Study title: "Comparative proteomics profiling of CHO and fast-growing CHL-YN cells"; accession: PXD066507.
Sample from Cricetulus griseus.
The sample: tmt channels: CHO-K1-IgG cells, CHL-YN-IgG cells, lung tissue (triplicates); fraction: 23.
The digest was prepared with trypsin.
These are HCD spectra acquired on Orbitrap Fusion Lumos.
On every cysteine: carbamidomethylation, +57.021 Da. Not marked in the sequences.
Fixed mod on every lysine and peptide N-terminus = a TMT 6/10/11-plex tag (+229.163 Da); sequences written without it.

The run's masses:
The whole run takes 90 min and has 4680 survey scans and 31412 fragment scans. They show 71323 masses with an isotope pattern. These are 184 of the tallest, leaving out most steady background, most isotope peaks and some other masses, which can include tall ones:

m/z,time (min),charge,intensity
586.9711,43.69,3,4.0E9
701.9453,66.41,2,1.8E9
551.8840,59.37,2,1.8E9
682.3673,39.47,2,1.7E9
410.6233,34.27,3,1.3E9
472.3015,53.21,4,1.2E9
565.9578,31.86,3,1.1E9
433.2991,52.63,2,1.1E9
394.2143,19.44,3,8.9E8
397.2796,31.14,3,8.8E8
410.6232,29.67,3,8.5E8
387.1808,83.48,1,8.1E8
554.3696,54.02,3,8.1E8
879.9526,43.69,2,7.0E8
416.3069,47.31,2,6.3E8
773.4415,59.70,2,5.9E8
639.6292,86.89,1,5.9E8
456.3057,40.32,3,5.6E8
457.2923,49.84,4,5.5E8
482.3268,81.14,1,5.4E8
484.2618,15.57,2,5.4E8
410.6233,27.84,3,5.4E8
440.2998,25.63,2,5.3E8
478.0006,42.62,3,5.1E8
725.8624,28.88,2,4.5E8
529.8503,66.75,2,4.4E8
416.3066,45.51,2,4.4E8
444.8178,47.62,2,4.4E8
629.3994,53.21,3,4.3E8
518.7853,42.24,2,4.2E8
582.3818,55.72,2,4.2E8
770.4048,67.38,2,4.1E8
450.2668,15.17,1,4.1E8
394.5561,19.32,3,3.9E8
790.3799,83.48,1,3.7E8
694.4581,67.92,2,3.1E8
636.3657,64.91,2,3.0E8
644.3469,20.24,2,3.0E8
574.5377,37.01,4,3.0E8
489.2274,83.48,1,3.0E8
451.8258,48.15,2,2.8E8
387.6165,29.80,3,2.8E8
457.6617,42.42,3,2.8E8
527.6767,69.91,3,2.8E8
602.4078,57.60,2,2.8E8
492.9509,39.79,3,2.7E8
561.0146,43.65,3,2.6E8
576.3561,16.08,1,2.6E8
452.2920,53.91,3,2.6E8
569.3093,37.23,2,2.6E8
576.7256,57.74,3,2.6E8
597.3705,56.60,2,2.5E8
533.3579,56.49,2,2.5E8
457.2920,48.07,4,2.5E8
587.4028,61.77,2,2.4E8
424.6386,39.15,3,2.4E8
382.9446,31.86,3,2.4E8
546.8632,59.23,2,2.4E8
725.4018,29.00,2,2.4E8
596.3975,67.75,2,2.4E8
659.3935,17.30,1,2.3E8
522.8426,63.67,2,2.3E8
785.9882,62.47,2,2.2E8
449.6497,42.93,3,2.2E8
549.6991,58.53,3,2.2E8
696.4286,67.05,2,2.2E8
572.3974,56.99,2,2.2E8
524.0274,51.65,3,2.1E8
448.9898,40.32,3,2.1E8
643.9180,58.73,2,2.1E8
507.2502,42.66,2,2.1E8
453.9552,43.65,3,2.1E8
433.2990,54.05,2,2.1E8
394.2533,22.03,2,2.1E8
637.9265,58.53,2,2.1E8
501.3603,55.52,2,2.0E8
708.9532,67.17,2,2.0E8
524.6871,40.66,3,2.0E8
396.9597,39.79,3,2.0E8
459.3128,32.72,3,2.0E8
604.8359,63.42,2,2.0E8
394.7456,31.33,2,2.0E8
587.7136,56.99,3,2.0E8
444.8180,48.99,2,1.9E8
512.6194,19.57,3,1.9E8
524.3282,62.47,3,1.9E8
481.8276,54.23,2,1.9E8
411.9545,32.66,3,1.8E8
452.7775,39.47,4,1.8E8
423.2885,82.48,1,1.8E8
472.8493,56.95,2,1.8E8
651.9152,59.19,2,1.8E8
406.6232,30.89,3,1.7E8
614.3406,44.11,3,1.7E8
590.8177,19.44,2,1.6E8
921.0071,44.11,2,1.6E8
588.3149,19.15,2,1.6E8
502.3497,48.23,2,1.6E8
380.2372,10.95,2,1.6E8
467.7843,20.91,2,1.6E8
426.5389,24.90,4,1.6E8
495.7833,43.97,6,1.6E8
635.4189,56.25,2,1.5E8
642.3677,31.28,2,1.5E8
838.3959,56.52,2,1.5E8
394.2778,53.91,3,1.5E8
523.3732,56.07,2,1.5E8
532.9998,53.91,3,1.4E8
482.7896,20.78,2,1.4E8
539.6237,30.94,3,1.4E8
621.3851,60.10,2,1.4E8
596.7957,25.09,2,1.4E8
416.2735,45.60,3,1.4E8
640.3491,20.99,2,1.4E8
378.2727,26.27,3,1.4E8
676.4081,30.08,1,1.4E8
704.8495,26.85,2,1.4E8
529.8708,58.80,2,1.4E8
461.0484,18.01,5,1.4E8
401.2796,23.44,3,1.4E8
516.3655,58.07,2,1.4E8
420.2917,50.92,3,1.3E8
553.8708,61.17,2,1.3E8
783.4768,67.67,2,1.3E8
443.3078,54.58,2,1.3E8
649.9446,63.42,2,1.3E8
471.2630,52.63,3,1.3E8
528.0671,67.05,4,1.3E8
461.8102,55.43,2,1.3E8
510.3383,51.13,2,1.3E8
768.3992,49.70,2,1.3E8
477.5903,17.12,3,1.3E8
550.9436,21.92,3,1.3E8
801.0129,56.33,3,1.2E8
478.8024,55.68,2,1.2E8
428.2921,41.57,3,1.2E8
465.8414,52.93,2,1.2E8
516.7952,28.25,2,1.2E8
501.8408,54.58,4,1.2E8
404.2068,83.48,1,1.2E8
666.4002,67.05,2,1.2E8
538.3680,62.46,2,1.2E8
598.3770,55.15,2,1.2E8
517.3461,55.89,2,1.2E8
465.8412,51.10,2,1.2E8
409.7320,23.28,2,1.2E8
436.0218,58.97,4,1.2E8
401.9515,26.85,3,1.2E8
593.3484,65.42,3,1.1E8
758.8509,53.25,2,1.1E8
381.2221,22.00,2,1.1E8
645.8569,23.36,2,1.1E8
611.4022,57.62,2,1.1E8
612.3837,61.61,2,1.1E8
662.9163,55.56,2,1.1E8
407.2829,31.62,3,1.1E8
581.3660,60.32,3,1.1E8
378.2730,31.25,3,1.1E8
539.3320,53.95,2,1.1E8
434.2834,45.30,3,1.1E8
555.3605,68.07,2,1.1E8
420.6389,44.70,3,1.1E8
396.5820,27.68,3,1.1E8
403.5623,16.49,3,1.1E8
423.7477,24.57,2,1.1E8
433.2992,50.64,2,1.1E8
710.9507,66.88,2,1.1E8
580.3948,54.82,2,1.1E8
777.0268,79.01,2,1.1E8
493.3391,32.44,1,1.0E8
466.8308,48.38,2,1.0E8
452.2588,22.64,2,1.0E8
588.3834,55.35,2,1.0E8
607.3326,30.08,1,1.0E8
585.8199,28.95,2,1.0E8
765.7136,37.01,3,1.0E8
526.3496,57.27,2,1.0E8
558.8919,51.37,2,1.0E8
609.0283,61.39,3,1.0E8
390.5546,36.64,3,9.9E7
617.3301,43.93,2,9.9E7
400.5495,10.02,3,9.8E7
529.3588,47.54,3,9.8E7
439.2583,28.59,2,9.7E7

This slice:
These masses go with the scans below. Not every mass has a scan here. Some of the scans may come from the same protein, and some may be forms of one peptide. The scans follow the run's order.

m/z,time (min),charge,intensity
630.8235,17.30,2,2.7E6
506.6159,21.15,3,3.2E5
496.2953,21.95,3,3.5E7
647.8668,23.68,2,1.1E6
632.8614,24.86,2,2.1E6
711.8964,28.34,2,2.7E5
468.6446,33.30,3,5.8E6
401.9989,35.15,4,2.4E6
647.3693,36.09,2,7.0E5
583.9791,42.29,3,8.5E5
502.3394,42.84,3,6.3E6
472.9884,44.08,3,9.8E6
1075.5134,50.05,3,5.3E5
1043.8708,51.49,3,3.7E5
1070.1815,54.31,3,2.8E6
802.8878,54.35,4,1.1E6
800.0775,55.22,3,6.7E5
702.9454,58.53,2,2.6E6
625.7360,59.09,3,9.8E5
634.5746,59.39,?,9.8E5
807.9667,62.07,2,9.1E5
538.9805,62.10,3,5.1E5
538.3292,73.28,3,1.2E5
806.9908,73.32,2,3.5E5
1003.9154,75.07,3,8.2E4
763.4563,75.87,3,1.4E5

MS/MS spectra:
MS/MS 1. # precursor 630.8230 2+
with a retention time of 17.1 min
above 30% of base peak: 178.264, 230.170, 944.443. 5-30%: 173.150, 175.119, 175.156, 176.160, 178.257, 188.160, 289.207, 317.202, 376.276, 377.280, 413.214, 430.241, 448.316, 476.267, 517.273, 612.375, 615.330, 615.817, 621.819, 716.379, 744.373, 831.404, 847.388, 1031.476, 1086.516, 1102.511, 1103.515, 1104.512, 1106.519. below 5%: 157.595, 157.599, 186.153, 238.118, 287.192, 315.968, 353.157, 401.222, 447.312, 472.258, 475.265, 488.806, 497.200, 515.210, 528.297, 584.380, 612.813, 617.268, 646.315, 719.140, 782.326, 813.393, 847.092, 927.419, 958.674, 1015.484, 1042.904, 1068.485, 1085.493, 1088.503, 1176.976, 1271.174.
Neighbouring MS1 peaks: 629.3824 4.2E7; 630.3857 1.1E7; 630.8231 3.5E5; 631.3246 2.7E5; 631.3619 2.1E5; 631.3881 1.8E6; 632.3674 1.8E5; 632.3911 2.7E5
Putative peptide: SPGGSESPSAR - confident, 99%
Source protein: Rho GTPase-activating protein 18 (LOC103158731, A0A8C2LG22)
Labelled peaks: 175.119 = y1, 230.170 = intact tag, 289.207 = a1, 317.202 = b1, 413.214 = y4-NH3, 430.241 = y4, 515.210 = internal PGGSES, 517.273 = y5, 528.297 = b4, 615.330 = b5, 621.819 = precursor-H2O²⁺, 646.315 = y6, 716.379 = a6, 744.373 = b6, 813.393 = b7-H2O, 831.404 = b7, 847.388 = y9, 927.419 = y10-NH3, 944.443 = y10, 1015.484 = b9, 1086.516 = b10

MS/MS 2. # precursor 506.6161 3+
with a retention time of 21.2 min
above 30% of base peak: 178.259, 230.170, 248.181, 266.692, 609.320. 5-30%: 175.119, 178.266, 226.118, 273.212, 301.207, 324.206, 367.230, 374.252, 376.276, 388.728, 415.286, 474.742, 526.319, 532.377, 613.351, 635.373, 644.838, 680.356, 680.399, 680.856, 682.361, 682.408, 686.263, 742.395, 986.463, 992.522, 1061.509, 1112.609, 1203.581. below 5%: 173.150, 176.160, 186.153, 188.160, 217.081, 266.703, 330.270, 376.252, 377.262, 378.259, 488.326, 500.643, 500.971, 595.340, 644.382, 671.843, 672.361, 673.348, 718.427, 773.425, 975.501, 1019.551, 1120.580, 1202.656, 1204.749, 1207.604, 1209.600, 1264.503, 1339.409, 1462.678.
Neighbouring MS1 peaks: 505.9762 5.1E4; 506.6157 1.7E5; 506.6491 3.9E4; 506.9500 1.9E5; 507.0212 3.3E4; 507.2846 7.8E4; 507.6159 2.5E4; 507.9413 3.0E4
Putative peptide: APQSEEDKR - confident, 99%
Source protein: Zinc finger protein castor homolog 1 isoform X2 (Casz1, A0A9J7GTR9)
Labelled peaks: 175.119 = y1, 217.081 = internal SE, 226.118 = internal PQ, 230.170 = intact tag, 266.692 = y2²⁺, 273.212 = a1, 301.207 = b1, 324.206 = y3²⁺, 388.728 = y4²⁺, 526.319 = b3, 532.377 = y2, 595.340 = b4-H2O, 609.320 = y8²⁺, 613.351 = b4, 672.361 = b8²⁺, 686.263 = internal PQSEED, 742.395 = b5, 975.501 = y6-NH3, 986.463 = b7, 992.522 = y6, 1120.580 = y7

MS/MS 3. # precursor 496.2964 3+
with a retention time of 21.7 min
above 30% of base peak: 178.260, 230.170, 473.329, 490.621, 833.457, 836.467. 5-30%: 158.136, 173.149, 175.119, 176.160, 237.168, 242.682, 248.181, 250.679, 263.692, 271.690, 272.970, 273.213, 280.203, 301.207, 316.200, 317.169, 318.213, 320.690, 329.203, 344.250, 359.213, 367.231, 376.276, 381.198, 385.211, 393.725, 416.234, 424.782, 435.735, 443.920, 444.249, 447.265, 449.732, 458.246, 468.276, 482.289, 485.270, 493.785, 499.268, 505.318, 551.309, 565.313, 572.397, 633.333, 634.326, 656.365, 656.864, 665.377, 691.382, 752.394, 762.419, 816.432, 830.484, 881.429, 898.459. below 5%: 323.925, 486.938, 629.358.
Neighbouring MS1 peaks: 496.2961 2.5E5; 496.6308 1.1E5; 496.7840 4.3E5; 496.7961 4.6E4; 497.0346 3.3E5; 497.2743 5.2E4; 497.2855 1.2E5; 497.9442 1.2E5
Putative peptide: RRDEEVPK - confident, 99%
Source protein: Titin (I79_007374, G3HAC6)
Labelled peaks: 230.170 = intact tag, 237.168 = y2²⁺, 271.690 = b2²⁺, 320.690 = b3-NH3²⁺, 329.203 = b3²⁺, 376.276 = y1, 385.211 = b4-NH3²⁺, 393.725 = b4²⁺, 449.732 = b5-NH3²⁺, 458.246 = b5²⁺, 473.329 = y2, 490.621 = precursor-NH3³⁺, 499.268 = b6-NH3²⁺, 551.309 = y7²⁺, 572.397 = y3, 830.484 = y5, 898.459 = b5-NH3

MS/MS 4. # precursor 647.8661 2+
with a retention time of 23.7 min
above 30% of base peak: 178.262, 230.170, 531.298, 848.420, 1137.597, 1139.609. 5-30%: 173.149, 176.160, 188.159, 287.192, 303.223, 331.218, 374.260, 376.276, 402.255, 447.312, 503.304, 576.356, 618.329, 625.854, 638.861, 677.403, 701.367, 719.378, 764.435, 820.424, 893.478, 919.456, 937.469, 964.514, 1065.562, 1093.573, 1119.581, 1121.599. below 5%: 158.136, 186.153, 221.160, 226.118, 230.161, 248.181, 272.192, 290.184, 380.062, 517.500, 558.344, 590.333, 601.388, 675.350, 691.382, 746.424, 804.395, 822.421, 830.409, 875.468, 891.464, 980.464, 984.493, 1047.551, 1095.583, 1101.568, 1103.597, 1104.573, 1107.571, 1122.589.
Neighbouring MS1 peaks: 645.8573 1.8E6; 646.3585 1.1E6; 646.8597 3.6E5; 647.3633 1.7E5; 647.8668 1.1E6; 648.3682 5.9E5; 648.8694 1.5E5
Putative peptide: TAESTEAK - confident, 99%
Source protein: Titin (I79_007374, G3HAC6)
Labelled peaks: 230.170 = intact tag, 303.223 = a1, 331.218 = b1, 374.260 = a2, 376.276 = y1, 402.255 = b2, 447.312 = y2, 503.304 = a3, 531.298 = b3, 558.344 = y3-H2O, 576.356 = y3, 590.333 = a4, 618.329 = b4, 638.861 = precursor-H2O²⁺, 677.403 = y4, 691.382 = a5, 701.367 = b5-H2O, 719.378 = b5, 746.424 = y5-H2O, 764.435 = y5, 820.424 = a6, 830.409 = b6-H2O, 848.420 = b6, 875.468 = y6-H2O, 891.464 = a7, 893.478 = y6, 919.456 = b7, 964.514 = y7

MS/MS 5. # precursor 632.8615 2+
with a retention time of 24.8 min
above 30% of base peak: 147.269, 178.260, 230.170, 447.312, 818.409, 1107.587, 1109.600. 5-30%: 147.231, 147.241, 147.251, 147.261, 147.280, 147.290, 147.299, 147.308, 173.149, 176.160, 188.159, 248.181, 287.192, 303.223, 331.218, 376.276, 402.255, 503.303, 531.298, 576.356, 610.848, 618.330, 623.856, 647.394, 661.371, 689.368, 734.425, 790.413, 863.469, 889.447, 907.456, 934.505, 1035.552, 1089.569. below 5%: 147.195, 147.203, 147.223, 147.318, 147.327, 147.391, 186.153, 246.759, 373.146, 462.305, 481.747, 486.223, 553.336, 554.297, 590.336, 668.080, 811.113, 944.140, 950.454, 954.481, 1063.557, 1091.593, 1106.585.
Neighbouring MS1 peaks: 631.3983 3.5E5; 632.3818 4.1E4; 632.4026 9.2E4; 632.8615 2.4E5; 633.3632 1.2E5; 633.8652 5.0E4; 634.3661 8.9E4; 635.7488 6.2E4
Putative peptide: TAESAEAK - confident, 99%
Source protein: Titin (I79_007374, G3HAC6)
Labelled peaks: 230.170 = intact tag, 303.223 = a1, 331.218 = b1, 376.276 = y1, 402.255 = b2, 447.312 = y2, 503.303 = a3, 531.298 = b3, 576.356 = y3, 590.336 = a4, 618.330 = b4, 623.856 = precursor-H2O²⁺, 647.394 = y4, 661.371 = a5, 689.368 = b5, 734.425 = y5, 790.413 = a6, 818.409 = b6, 863.469 = y6, 889.447 = b7, 934.505 = y7

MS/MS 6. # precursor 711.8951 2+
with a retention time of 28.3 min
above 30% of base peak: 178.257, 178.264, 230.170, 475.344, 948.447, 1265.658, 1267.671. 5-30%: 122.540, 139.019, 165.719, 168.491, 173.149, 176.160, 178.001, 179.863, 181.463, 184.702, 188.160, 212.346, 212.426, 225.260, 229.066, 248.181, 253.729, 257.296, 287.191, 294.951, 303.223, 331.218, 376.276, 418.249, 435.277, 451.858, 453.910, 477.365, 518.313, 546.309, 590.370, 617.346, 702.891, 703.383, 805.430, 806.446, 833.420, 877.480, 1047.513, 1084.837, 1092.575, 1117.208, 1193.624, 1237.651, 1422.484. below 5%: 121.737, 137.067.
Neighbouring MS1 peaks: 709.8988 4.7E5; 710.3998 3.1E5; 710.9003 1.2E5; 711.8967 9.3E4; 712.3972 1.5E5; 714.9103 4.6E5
Putative peptide: TSQASEDVK - confident, 99%
Source protein: Titin (I79_007374, G3HAC6)
Labelled peaks: 230.170 = intact tag, 303.223 = a1, 331.218 = b1, 376.276 = y1, 418.249 = b2, 475.344 = y2, 518.313 = a3, 546.309 = b3, 590.370 = y3, 617.346 = b4, 702.891 = precursor-H2O²⁺, 703.383 = precursor-NH3²⁺, 805.430 = a6, 806.446 = y5, 833.420 = b6, 877.480 = y6, 948.447 = b7, 1047.513 = b8, 1092.575 = y8

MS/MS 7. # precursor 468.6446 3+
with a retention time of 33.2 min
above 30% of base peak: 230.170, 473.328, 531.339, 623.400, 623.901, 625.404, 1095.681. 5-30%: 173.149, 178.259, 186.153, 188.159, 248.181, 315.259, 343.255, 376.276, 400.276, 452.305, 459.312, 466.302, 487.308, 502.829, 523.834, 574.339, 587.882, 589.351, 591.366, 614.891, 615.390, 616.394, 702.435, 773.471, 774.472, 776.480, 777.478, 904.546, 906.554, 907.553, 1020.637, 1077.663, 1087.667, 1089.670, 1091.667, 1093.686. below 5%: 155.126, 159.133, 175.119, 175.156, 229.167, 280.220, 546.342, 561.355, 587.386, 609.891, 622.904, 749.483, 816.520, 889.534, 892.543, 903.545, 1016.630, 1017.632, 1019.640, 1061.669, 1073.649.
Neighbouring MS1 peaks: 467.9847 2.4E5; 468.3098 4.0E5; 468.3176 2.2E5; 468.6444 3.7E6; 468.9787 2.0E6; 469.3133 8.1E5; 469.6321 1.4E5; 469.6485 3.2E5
Putative peptide: LGSSKPK - confident, 99%
Source protein: PEST proteolytic signal-containing nuclear protein (I79_013801, G3HSH0)
Labelled peaks: 230.170 = intact tag, 315.259 = a1, 343.255 = b1, 376.276 = y1, 400.276 = b2, 459.312 = y4²⁺, 466.302 = b5²⁺, 473.328 = y2, 487.308 = b3, 502.829 = y5²⁺, 531.339 = y6²⁺, 546.342 = a4, 574.339 = b4, 589.351 = internal GSSK, 1061.669 = y6

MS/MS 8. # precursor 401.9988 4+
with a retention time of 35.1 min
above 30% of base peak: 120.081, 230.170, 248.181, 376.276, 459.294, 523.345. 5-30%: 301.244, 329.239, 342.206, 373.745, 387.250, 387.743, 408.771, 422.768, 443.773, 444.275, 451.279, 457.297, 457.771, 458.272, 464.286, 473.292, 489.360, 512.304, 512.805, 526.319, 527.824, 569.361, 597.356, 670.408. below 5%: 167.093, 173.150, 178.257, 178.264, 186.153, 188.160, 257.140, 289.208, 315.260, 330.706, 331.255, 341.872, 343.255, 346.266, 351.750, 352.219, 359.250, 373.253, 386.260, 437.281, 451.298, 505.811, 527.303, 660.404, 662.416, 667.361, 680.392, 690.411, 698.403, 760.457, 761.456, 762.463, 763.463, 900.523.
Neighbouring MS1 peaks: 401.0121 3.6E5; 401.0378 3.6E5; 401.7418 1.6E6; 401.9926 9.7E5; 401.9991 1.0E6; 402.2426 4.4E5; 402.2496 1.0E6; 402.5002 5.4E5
Putative peptide: MIIRTTHFK - possible, 60%
Source protein: Titin (I79_007374, G3HAC6), if the peptide is right
Labelled peaks: 120.081 = imm. F, 230.170 = intact tag, 330.706 = y3²⁺, 359.250 = y1-NH3, 376.276 = y1, 422.768 = b5²⁺, 464.286 = b6-H2O²⁺, 473.292 = b6²⁺, 523.345 = y2, 660.404 = y3, 761.456 = y4

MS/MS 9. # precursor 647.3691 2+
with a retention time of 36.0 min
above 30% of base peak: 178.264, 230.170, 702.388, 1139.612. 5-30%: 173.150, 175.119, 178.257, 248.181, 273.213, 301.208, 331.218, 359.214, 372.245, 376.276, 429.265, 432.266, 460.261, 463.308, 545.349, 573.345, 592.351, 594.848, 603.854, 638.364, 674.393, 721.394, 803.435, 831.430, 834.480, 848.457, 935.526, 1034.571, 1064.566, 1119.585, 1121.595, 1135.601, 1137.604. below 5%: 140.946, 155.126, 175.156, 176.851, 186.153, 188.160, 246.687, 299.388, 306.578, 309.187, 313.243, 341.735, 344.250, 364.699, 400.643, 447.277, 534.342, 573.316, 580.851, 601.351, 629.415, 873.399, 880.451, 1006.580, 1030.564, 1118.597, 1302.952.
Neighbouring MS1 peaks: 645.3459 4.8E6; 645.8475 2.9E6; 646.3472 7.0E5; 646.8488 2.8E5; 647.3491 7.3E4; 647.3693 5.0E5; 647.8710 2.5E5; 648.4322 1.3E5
Putative peptide: ETLEEKS - probable, 85%
Source protein: Probable ATP-dependent RNA helicase DDX52 (Ddx52, A0A8C2QLX9)
Labelled peaks: 230.170 = intact tag, 331.218 = a1, 359.214 = b1, 432.266 = a2, 460.261 = b2, 463.308 = y2, 545.349 = a3, 573.345 = b3, 592.351 = y3, 594.848 = b6²⁺, 638.364 = precursor-H2O²⁺, 674.393 = a4, 702.388 = b4, 721.394 = y4, 803.435 = a5, 831.430 = b5, 834.480 = y5, 935.526 = y6

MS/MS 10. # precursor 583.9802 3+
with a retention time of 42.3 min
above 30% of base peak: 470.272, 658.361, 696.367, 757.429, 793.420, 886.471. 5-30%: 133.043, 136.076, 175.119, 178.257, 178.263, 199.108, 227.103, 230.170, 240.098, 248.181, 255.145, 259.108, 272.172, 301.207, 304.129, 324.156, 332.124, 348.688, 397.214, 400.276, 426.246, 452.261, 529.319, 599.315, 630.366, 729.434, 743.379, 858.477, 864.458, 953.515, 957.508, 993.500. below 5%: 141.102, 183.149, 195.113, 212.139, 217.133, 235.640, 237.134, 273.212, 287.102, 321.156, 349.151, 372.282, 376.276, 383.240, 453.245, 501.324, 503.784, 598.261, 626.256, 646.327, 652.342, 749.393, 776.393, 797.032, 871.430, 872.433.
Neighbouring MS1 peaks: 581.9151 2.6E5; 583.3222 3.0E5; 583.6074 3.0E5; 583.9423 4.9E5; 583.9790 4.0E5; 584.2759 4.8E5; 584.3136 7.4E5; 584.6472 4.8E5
Putative peptide: AVEEVEAPPEPTPR - confident, 99%
Source protein: a variant or close relative of Titin (I79_007374, G3HAC6)
Labelled peaks: 175.119 = y1, 195.113 = internal PP, 199.108 = internal PT, 227.103 = internal PE, 230.170 = intact tag, 235.640 = y4²⁺, 255.145 = y2-NH3, 272.172 = y2, 273.212 = a1, 301.207 = b1, 324.156 = internal PPE, 348.688 = y6²⁺, 372.282 = a2, 397.214 = y7²⁺, 400.276 = b2, 452.261 = y4-H2O, 453.245 = y4-NH3, 470.272 = y4, 501.324 = a3, 529.319 = b3, 599.315 = y5, 630.366 = a4, 658.361 = b4, 696.367 = y6, 729.434 = a5, 757.429 = b5, 776.393 = y7-NH3, 793.420 = y7, 858.477 = a6, 864.458 = y8, 886.471 = b6, 957.508 = b7, 993.500 = y9

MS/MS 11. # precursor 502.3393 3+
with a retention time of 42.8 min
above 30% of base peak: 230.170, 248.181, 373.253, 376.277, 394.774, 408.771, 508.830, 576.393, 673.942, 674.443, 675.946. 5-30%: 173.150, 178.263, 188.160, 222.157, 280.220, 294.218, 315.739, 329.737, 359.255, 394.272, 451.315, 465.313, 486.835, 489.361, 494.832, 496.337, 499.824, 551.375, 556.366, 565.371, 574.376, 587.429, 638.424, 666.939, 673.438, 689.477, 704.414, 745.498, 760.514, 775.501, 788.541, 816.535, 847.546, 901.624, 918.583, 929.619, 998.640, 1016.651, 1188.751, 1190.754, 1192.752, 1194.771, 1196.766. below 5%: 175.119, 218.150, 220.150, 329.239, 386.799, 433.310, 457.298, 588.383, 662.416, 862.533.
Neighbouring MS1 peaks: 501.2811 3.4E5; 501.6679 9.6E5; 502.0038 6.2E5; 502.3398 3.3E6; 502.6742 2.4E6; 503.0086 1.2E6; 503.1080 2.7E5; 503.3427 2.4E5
Putative peptide: KASAISIK - confident, 99%
Source protein: PEST proteolytic signal-containing nuclear protein (I79_013801, G3HSH0)
Labelled peaks: 230.170 = intact tag, 294.218 = b1²⁺, 329.737 = b2²⁺, 373.253 = b3²⁺, 376.277 = y1, 408.771 = b4²⁺, 465.313 = b5²⁺, 489.361 = y2, 496.337 = precursor-H2O³⁺, 499.824 = b6-H2O²⁺, 508.830 = b6²⁺, 556.366 = b7-H2O²⁺, 565.371 = b7²⁺, 576.393 = y3, 587.429 = b1, 689.477 = y4, 745.498 = b3, 760.514 = y5, 788.541 = a4, 816.535 = b4, 847.546 = y6, 901.624 = a5, 918.583 = y7, 929.619 = b5, 998.640 = b6-H2O, 1016.651 = b6

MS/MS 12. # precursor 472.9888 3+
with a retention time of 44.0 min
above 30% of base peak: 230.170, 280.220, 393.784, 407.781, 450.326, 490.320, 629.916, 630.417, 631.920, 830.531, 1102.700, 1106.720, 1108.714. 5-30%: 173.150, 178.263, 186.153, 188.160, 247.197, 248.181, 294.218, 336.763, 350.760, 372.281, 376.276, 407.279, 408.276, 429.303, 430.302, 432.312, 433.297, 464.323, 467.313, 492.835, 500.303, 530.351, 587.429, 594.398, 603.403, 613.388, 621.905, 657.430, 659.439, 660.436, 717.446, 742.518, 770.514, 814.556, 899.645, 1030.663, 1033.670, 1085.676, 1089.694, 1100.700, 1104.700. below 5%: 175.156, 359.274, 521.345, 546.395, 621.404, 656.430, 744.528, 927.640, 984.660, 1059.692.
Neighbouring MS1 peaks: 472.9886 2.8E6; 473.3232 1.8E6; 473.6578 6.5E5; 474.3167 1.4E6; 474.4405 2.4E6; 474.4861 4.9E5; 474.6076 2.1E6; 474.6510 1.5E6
Putative peptide: KLNIGGK - probable, 95%
Source protein: Ras-related protein Rab-21 (A0A8C2QNV7)
Labelled peaks: 230.170 = intact tag, 294.218 = b1²⁺, 350.760 = b2²⁺, 376.276 = y1, 407.781 = b3²⁺, 433.297 = y2, 464.323 = b4²⁺, 467.313 = precursor-NH3³⁺, 490.320 = y3, 492.835 = b5²⁺, 521.345 = b6²⁺, 587.429 = b1, 603.403 = y4, 717.446 = y5, 814.556 = b3, 830.531 = y6, 899.645 = a4, 927.640 = b4, 984.660 = b5

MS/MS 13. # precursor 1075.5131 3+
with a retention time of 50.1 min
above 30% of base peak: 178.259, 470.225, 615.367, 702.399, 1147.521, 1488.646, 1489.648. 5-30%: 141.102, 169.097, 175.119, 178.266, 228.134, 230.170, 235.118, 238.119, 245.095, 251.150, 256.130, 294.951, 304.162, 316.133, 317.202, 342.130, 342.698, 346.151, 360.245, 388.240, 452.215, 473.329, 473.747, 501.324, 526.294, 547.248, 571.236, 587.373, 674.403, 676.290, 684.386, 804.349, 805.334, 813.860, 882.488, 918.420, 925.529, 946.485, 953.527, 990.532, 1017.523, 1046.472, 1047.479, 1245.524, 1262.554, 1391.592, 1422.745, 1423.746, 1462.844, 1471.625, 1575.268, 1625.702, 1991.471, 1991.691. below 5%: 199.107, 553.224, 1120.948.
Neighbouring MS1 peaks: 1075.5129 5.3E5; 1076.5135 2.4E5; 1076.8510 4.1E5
Putative peptide: SAINSPM[Oxidation]APASVDIHPEDTQLEENEER - confident, 99%
Source protein: Beta-parvin isoform X2 (Parvb, A0A9J7JBU9)
Labelled peaks: 141.102 = internal AP-CO, 169.097 = internal AP, 175.119 = y1, 228.134 = internal IN, 230.170 = intact tag, 235.118 = internal HP, 238.119 = internal PAS-H2O, 245.095 = internal PM[Oxidation], 251.150 = internal IH, 256.130 = internal PAS, 304.162 = y2, 316.133 = internal PM[Oxidation]A, 317.202 = b1, 342.130 = internal PED, 360.245 = a2, 388.240 = b2, 470.225 = internal PASVD, 473.329 = a3, 501.324 = b3, 547.248 = y4, 571.236 = internal PEDTQ, 587.373 = a4, 615.367 = b4, 674.403 = a5, 676.290 = y5, 684.386 = b5-H2O, 702.399 = b5, 804.349 = y13-H2O²⁺, 805.334 = y6, 882.488 = b7-CH4SO, 918.420 = y7, 946.485 = b7, 953.527 = b8-CH4SO, 1017.523 = b8, 1046.472 = y8, 1047.479 = y8 13C, 1147.521 = y9, 1245.524 = y10-NH3, 1262.554 = y10, 1391.592 = y11, 1422.745 = b13-CH4SO, 1423.746 = b13-CH4SO 13C, 1471.625 = y12-NH3, 1488.646 = y12, 1489.648 = y12 13C, 1625.702 = y13

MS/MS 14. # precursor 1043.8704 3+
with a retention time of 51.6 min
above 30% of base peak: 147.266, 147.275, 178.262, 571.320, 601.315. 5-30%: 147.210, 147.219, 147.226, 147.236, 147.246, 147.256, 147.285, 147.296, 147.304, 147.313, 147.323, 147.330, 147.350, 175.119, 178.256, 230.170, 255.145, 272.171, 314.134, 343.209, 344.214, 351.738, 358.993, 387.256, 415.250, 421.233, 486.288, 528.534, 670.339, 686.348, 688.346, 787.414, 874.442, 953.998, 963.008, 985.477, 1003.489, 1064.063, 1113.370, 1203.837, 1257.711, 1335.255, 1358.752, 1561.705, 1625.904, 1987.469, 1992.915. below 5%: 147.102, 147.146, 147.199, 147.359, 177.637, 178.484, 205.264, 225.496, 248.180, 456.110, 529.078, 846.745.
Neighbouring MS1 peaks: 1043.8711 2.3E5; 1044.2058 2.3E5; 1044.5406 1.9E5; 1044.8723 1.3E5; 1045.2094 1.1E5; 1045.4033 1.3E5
Putative peptide: NAADSVSEPSESTGPITVKDDVEAPR - confident, 99%
Source protein: Titin (I79_007374, G3HAC6)
Labelled peaks: 175.119 = y1, 230.170 = intact tag, 255.145 = y2-NH3, 272.171 = y2, 314.134 = internal SEP, 343.209 = y3, 344.214 = b1, 387.256 = a2, 415.250 = b2, 486.288 = b3, 571.320 = y5, 601.315 = b4, 670.339 = b5-H2O, 686.348 = y6, 688.346 = b5, 787.414 = b6, 874.442 = b7, 963.008 = y16-H2O²⁺, 985.477 = b8-H2O, 1003.489 = b8, 1064.063 = y18²⁺, 1257.711 = y9, 1358.752 = y10, 1561.705 = b14, 1625.904 = y13

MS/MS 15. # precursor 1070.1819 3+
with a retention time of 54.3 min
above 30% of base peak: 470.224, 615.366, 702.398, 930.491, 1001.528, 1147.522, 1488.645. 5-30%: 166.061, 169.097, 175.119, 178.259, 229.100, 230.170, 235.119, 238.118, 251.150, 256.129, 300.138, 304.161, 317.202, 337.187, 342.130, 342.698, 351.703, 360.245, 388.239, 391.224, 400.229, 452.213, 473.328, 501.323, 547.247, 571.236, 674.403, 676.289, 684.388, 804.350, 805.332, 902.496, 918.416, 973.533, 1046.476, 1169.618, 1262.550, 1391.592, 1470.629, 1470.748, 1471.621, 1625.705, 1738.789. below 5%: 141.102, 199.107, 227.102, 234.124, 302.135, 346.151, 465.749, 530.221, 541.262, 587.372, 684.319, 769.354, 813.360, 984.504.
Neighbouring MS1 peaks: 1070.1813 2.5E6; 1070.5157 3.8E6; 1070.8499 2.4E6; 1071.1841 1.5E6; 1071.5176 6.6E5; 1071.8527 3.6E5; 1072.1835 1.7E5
Relative to scan 13, this peptide measures about 15.99 Da lighter. Shared peaks include that scan's y6, y7, y8, y9, y10, y11, y12 and y13. Moved by the same mass: scan 13's b7 to 930.491, b8 to 1001.528.
Putative peptide: SAINSPMAPASVDIHPEDTQLEENEER - confident, 99%
Source protein: Beta-parvin isoform X2 (Parvb, A0A9J7JBU9)
Labelled peaks: 141.102 = internal AP-CO, 169.097 = internal AP, 175.119 = y1, 199.107 = internal PE-CO, 227.102 = internal PE, 229.100 = internal PM, 230.170 = intact tag, 235.119 = internal HP, 238.118 = internal PAS-H2O, 251.150 = internal IH, 256.129 = internal PAS, 300.138 = internal PMA, 302.135 = internal SVD, 304.161 = y2, 317.202 = b1, 342.130 = internal PED, 360.245 = a2, 388.239 = b2, 470.224 = internal PASVD, 473.328 = a3, 501.323 = b3, 530.221 = y4-NH3, 547.247 = y4, 571.236 = internal PEDTQ, 587.372 = a4, 615.366 = b4, 674.403 = a5, 676.289 = y5, 684.319 = internal PEDTQL, 684.388 = b5-H2O, 702.398 = b5, 804.350 = y13-H2O²⁺, 805.332 = y6, 813.360 = y13²⁺, 902.496 = a7, 918.416 = y7, 930.491 = b7, 973.533 = a8, 984.504 = b8-NH3, 1001.528 = b8, 1046.476 = y8, 1147.522 = y9, 1169.618 = b10, 1262.550 = y10, 1391.592 = y11, 1470.629 = y12-H2O, 1470.748 = b13, 1471.621 = y12-NH3, 1488.645 = y12, 1625.705 = y13, 1738.789 = y14

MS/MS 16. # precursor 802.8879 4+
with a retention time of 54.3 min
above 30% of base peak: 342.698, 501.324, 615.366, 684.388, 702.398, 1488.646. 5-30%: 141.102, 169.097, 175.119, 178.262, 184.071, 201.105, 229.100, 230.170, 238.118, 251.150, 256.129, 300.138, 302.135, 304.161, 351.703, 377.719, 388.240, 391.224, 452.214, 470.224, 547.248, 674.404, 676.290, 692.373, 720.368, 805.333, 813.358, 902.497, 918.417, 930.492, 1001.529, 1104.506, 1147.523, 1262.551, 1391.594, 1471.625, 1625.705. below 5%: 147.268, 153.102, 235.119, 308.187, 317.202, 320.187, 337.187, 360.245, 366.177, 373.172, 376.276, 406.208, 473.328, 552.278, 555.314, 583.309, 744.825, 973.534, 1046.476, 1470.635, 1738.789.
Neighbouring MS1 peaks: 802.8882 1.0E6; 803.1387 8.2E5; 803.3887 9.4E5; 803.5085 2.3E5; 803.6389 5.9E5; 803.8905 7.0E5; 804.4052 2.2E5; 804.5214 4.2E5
Same neutral mass as scan 15, at another charge and at about the same time. Shared peaks include scan 15's y8, y9, y10, y11, y12, y13, y13²⁺ and y14.
Putative peptide: SAINSPMAPASVDIHPEDTQLEENEER - confident, 99%
Source protein: Beta-parvin isoform X2 (Parvb, A0A9J7JBU9)
Labelled peaks: 141.102 = internal AP-CO, 169.097 = internal AP, 175.119 = y1, 201.105 = internal PM-CO, 229.100 = internal PM, 230.170 = intact tag, 235.119 = internal HP, 238.118 = internal PAS-H2O, 251.150 = internal IH, 256.129 = internal PAS, 300.138 = internal PMA, 302.135 = internal SVD, 304.161 = y2, 317.202 = b1, 360.245 = a2, 366.177 = internal DIH, 373.172 = internal ASVD, 388.240 = b2, 470.224 = internal PASVD, 473.328 = a3, 501.324 = b3, 547.248 = y4, 583.309 = internal PASVDI, 615.366 = b4, 674.404 = a5, 676.290 = y5, 684.388 = b5-H2O, 702.398 = b5, 744.825 = y12²⁺, 805.333 = y6, 813.358 = y13²⁺, 902.497 = a7, 918.417 = y7, 930.492 = b7, 973.534 = a8, 1001.529 = b8, 1046.476 = y8, 1104.506 = y19²⁺, 1147.523 = y9, 1262.551 = y10, 1391.594 = y11, 1470.635 = y12-H2O, 1471.625 = y12-NH3, 1488.646 = y12, 1625.705 = y13, 1738.789 = y14

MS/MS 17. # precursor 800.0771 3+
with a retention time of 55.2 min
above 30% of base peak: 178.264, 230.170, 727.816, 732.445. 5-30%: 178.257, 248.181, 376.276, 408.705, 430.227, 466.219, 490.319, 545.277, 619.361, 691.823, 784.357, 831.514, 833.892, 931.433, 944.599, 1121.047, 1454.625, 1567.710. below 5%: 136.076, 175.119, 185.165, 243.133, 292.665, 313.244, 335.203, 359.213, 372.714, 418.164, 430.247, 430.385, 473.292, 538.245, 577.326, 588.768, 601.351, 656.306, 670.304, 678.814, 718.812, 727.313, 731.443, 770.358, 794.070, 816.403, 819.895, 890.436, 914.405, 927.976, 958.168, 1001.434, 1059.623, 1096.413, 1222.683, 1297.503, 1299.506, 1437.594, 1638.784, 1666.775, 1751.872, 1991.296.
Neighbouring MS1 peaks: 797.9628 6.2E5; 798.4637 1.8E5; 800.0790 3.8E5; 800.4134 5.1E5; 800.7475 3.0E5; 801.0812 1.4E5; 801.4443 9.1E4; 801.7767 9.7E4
Putative peptide: EADRDDSGTYDLVLENK - confident, 99%
Source protein: Titin (I79_007374, G3HAC6)
Labelled peaks: 136.076 = imm. Y, 230.170 = intact tag, 243.133 = internal LE, 359.213 = b1, 376.276 = y1, 408.705 = b5²⁺, 430.247 = b2, 466.219 = b6²⁺, 473.292 = y2-NH3, 490.319 = y2, 538.245 = b8²⁺, 545.277 = b3, 588.768 = b9²⁺, 601.351 = y3-H2O, 619.361 = y3, 670.304 = b10²⁺, 718.812 = b11-H2O²⁺, 727.816 = b11²⁺, 732.445 = y4, 784.357 = b12²⁺, 794.070 = precursor-H2O³⁺, 816.403 = b5, 831.514 = y5, 833.892 = b13²⁺, 890.436 = b14²⁺, 914.405 = b6-NH3, 931.433 = b6, 944.599 = y6, 1001.434 = b7-NH3, 1059.623 = y7, 1222.683 = y8, 1437.594 = b11-NH3, 1454.625 = b11, 1567.710 = b12, 1638.784 = a13, 1666.775 = b13

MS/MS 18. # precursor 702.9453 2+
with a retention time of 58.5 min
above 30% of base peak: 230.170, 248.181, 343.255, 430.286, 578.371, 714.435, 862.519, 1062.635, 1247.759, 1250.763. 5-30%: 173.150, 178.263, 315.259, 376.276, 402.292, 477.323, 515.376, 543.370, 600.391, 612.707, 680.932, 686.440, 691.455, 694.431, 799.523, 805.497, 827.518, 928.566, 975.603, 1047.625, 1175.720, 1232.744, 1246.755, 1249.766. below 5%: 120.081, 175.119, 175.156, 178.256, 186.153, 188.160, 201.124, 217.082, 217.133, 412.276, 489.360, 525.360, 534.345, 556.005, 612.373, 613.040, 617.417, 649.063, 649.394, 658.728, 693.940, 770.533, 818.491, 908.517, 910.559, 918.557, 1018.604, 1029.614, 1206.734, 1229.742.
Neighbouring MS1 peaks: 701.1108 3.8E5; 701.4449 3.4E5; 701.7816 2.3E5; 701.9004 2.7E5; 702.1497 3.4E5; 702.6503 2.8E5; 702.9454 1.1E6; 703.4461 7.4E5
Putative peptide: LSIGNITTK - confident, 99%
Source protein: Adaptin ear-binding coat-associated protein 1 (H671_8g19629, A0A061HZL1)
Labelled peaks: 201.124 = internal SI, 230.170 = intact tag, 315.259 = a1, 343.255 = b1, 376.276 = y1, 402.292 = a2, 412.276 = b2-H2O, 430.286 = b2, 477.323 = y2, 515.376 = a3, 525.360 = b3-H2O, 543.370 = b3, 578.371 = y3, 600.391 = b4, 686.440 = a5, 691.455 = y4, 693.940 = precursor-H2O²⁺, 694.431 = precursor-NH3²⁺, 714.435 = b5, 799.523 = a6, 805.497 = y5, 827.518 = b6, 862.519 = y6, 910.559 = b7-H2O, 928.566 = b7, 975.603 = y7, 1029.614 = b8, 1062.635 = y8

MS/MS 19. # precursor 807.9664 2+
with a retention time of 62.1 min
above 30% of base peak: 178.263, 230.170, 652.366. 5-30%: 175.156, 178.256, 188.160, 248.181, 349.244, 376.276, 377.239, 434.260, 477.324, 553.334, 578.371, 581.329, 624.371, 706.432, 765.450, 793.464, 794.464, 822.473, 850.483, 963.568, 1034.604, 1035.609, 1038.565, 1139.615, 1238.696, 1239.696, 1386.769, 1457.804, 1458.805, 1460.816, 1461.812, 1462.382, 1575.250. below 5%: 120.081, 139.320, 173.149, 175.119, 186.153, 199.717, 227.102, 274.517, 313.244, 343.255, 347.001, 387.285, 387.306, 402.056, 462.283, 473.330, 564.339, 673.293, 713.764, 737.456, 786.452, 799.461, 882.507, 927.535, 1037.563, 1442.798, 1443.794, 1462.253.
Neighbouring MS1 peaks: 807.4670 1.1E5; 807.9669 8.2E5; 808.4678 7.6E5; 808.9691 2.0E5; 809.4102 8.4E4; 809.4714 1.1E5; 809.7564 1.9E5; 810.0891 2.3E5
Putative peptide: FGFAIGSQTTK - confident, 99%
Source protein: PEST proteolytic signal-containing nuclear protein (I79_013801, G3HSH0)
Labelled peaks: 120.081 = imm. F, 230.170 = intact tag, 349.244 = a1, 376.276 = y1, 377.239 = b1, 434.260 = b2, 477.324 = y2, 553.334 = a3, 578.371 = y3, 581.329 = b3, 624.371 = a4, 652.366 = b4, 706.432 = y4, 737.456 = a5, 765.450 = b5, 793.464 = y5, 799.461 = precursor-NH3²⁺, 822.473 = b6, 850.483 = y6, 963.568 = y7, 1034.604 = y8, 1037.563 = b8, 1238.696 = y10

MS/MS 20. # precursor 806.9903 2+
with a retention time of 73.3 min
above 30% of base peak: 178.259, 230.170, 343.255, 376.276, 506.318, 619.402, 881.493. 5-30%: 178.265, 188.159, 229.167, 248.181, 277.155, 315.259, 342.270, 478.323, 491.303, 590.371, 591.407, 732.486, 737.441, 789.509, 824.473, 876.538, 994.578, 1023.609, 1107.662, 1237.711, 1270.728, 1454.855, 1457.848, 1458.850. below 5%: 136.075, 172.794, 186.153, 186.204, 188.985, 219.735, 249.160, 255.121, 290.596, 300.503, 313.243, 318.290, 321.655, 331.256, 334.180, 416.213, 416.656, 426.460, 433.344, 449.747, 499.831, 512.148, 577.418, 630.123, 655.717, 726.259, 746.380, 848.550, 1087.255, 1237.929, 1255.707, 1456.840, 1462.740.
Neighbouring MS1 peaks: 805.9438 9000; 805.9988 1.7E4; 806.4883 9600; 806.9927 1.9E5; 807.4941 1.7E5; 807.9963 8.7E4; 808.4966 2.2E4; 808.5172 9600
Putative peptide: IYIIGSFVDK - confident, 99%
Source protein: PEST proteolytic signal-containing nuclear protein (I79_013801, G3HSH0)
Labelled peaks: 136.075 = imm. Y, 230.170 = intact tag, 249.160 = internal YI-CO, 277.155 = internal YI, 315.259 = a1, 343.255 = b1, 376.276 = y1, 478.323 = a2, 491.303 = y2, 506.318 = b2, 590.371 = y3, 591.407 = a3, 619.402 = b3, 732.486 = b4, 737.441 = y4, 789.509 = b5, 824.473 = y5, 848.550 = a6, 876.538 = b6, 881.493 = y6, 994.578 = y7, 1023.609 = b7, 1107.662 = y8, 1237.711 = b9, 1270.728 = y9

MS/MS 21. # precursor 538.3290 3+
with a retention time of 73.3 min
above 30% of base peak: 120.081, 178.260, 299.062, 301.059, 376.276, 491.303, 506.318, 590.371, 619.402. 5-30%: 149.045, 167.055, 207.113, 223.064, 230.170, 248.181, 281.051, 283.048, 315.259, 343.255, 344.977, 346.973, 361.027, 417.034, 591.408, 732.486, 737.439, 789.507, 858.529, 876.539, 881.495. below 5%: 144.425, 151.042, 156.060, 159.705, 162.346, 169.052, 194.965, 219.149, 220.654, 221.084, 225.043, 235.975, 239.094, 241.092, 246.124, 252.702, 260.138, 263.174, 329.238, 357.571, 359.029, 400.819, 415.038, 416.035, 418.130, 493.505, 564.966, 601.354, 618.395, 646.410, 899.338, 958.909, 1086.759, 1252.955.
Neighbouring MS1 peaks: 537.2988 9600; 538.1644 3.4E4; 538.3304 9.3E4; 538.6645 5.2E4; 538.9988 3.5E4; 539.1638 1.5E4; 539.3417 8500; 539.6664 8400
Same neutral mass as scan 20, in a different charge state and at about the same time. The peaks in common include that scan's b4, b5, b6, y1, y2, y3, y4 and y6.
Putative peptide: IYIIGSFVDK - confident, 99%
Source protein: PEST proteolytic signal-containing nuclear protein (I79_013801, G3HSH0)
Labelled peaks: 120.081 = imm. F, 230.170 = intact tag, 315.259 = a1, 343.255 = b1, 376.276 = y1, 491.303 = y2, 506.318 = b2, 590.371 = y3, 591.408 = a3, 619.402 = b3, 732.486 = b4, 737.439 = y4, 789.507 = b5, 858.529 = b6-H2O, 876.539 = b6, 881.495 = y6

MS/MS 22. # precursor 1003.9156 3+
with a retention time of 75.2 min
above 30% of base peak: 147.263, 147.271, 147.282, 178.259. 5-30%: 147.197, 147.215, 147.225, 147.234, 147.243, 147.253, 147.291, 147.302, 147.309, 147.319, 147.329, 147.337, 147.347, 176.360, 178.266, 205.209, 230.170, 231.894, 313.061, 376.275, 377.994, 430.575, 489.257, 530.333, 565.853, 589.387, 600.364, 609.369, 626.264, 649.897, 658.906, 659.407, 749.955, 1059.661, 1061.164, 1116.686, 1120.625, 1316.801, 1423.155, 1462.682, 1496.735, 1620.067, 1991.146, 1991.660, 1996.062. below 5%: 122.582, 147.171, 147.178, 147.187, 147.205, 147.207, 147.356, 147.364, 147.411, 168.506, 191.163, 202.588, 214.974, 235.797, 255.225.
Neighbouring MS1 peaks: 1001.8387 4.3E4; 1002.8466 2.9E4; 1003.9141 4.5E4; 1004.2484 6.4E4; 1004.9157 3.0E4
Putative peptide: KVEPFASVISLPYPFASEVNK - probable, 90%
Source protein: Large ribosomal subunit protein uL1m (LOC100760353, A0A9J7EZS7)
Labelled peaks: 230.170 = intact tag, 376.275 = y1, 530.333 = b5²⁺, 565.853 = b6²⁺, 589.387 = y3, 600.364 = b7-H2O²⁺, 609.369 = b7²⁺, 649.897 = b8-H2O²⁺, 658.906 = b8²⁺, 659.407 = b8²⁺ 13C, 749.955 = b10-H2O²⁺, 1059.661 = b5, 1120.625 = y8, 1316.801 = b8

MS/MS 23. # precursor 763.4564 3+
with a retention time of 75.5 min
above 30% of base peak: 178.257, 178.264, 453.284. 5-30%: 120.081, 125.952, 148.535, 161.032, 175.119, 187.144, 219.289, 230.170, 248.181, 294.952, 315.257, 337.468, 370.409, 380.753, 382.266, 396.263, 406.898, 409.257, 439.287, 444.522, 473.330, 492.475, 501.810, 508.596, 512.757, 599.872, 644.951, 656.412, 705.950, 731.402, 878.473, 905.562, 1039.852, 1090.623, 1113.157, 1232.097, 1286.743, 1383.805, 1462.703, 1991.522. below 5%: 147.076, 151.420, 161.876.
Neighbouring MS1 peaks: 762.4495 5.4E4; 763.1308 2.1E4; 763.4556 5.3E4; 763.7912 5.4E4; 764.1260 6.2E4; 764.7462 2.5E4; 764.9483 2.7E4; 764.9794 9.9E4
Putative peptide: KGFNPPVLVFVQSIER - confident, 99%
Source protein: Probable ATP-dependent RNA helicase DDX52 (Ddx52, A0A8C2QLX9)
Labelled peaks: 120.081 = imm. F, 175.119 = y1, 230.170 = intact tag, 396.263 = b3²⁺, 453.284 = b4²⁺, 501.810 = b5²⁺, 599.872 = b7²⁺, 656.412 = b8²⁺, 705.950 = b9²⁺, 731.402 = y6, 878.473 = y7, 905.562 = b4, 1090.623 = y9, 1286.743 = y11, 1383.805 = y12

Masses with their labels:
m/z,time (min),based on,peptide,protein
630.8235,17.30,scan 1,SPGGSESPSAR,Rho GTPase-activating protein 18 (A0A8C2LG22)
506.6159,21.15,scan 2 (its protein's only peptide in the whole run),APQSEEDKR,Casz1 (rests on one peptide)
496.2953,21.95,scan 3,RRDEEVPK,Titin (G3HAC6)
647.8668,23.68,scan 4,TAESTEAK,Titin (G3HAC6)
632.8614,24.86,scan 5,TAESAEAK,Titin (G3HAC6)
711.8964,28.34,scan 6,TSQASEDVK,Titin (G3HAC6)
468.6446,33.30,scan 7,LGSSKPK,PEST proteolytic signal-containing nuclear protein (G3HSH0)
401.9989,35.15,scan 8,MIIRTTHFK (uncertain),"Titin (G3HAC6), if the peptide is right"
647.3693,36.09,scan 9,ETLEEKS,Ddx52
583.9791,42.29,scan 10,AVEEVEAPPEPTPR,a variant or close relative of Titin (G3HAC6)
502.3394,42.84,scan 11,KASAISIK,PEST proteolytic signal-containing nuclear protein (G3HSH0)
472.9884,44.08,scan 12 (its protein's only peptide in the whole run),KLNIGGK,Ras-related protein Rab-21 (A0A8C2QNV7) (rests on one peptide)
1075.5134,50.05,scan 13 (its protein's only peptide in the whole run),SAINSPM[Oxidation]APASVDIHPEDTQLEENEER,Parvb (rests on one peptide)
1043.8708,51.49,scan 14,NAADSVSEPSESTGPITVKDDVEAPR,Titin (G3HAC6)
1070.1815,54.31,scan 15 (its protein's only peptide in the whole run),SAINSPMAPASVDIHPEDTQLEENEER,Parvb (rests on one peptide)
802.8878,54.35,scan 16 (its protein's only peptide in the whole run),SAINSPMAPASVDIHPEDTQLEENEER,Parvb (rests on one peptide)
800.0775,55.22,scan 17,EADRDDSGTYDLVLENK,Titin (G3HAC6)
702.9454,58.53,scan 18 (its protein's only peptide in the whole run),LSIGNITTK,Adaptin ear-binding coat-associated protein 1 (A0A061HZL1) (rests on one peptide)
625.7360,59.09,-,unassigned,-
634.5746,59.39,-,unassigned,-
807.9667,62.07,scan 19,FGFAIGSQTTK,PEST proteolytic signal-containing nuclear protein (G3HSH0)
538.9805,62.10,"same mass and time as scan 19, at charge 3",FGFAIGSQTTK,PEST proteolytic signal-containing nuclear protein (G3HSH0)
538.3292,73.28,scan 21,IYIIGSFVDK,PEST proteolytic signal-containing nuclear protein (G3HSH0)
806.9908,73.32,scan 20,IYIIGSFVDK,PEST proteolytic signal-containing nuclear protein (G3HSH0)
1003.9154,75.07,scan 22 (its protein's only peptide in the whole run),KVEPFASVISLPYPFASEVNK,Large ribosomal subunit protein uL1m (A0A9J7EZS7) (rests on one peptide)
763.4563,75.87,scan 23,KGFNPPVLVFVQSIER,Ddx52

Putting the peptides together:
- Scans 3, 4, 5, 6, 10, 14 and 17: 7 peptides of Titin (I79_007374, G3HAC6) or of its close relatives. Scan 8 may belong here too.
- Scans 7, 11, 19, 20 and 21: 4 peptides of PEST proteolytic signal-containing nuclear protein (I79_013801, G3HSH0). These scans cover residues 311-320 and 454-479 of its 525 residues.
- Scans 9 and 23: 2 peptides of Probable ATP-dependent RNA helicase DDX52 (Ddx52, A0A8C2QLX9). These scans cover residues 411-426 and 593-599 of its 599 residues.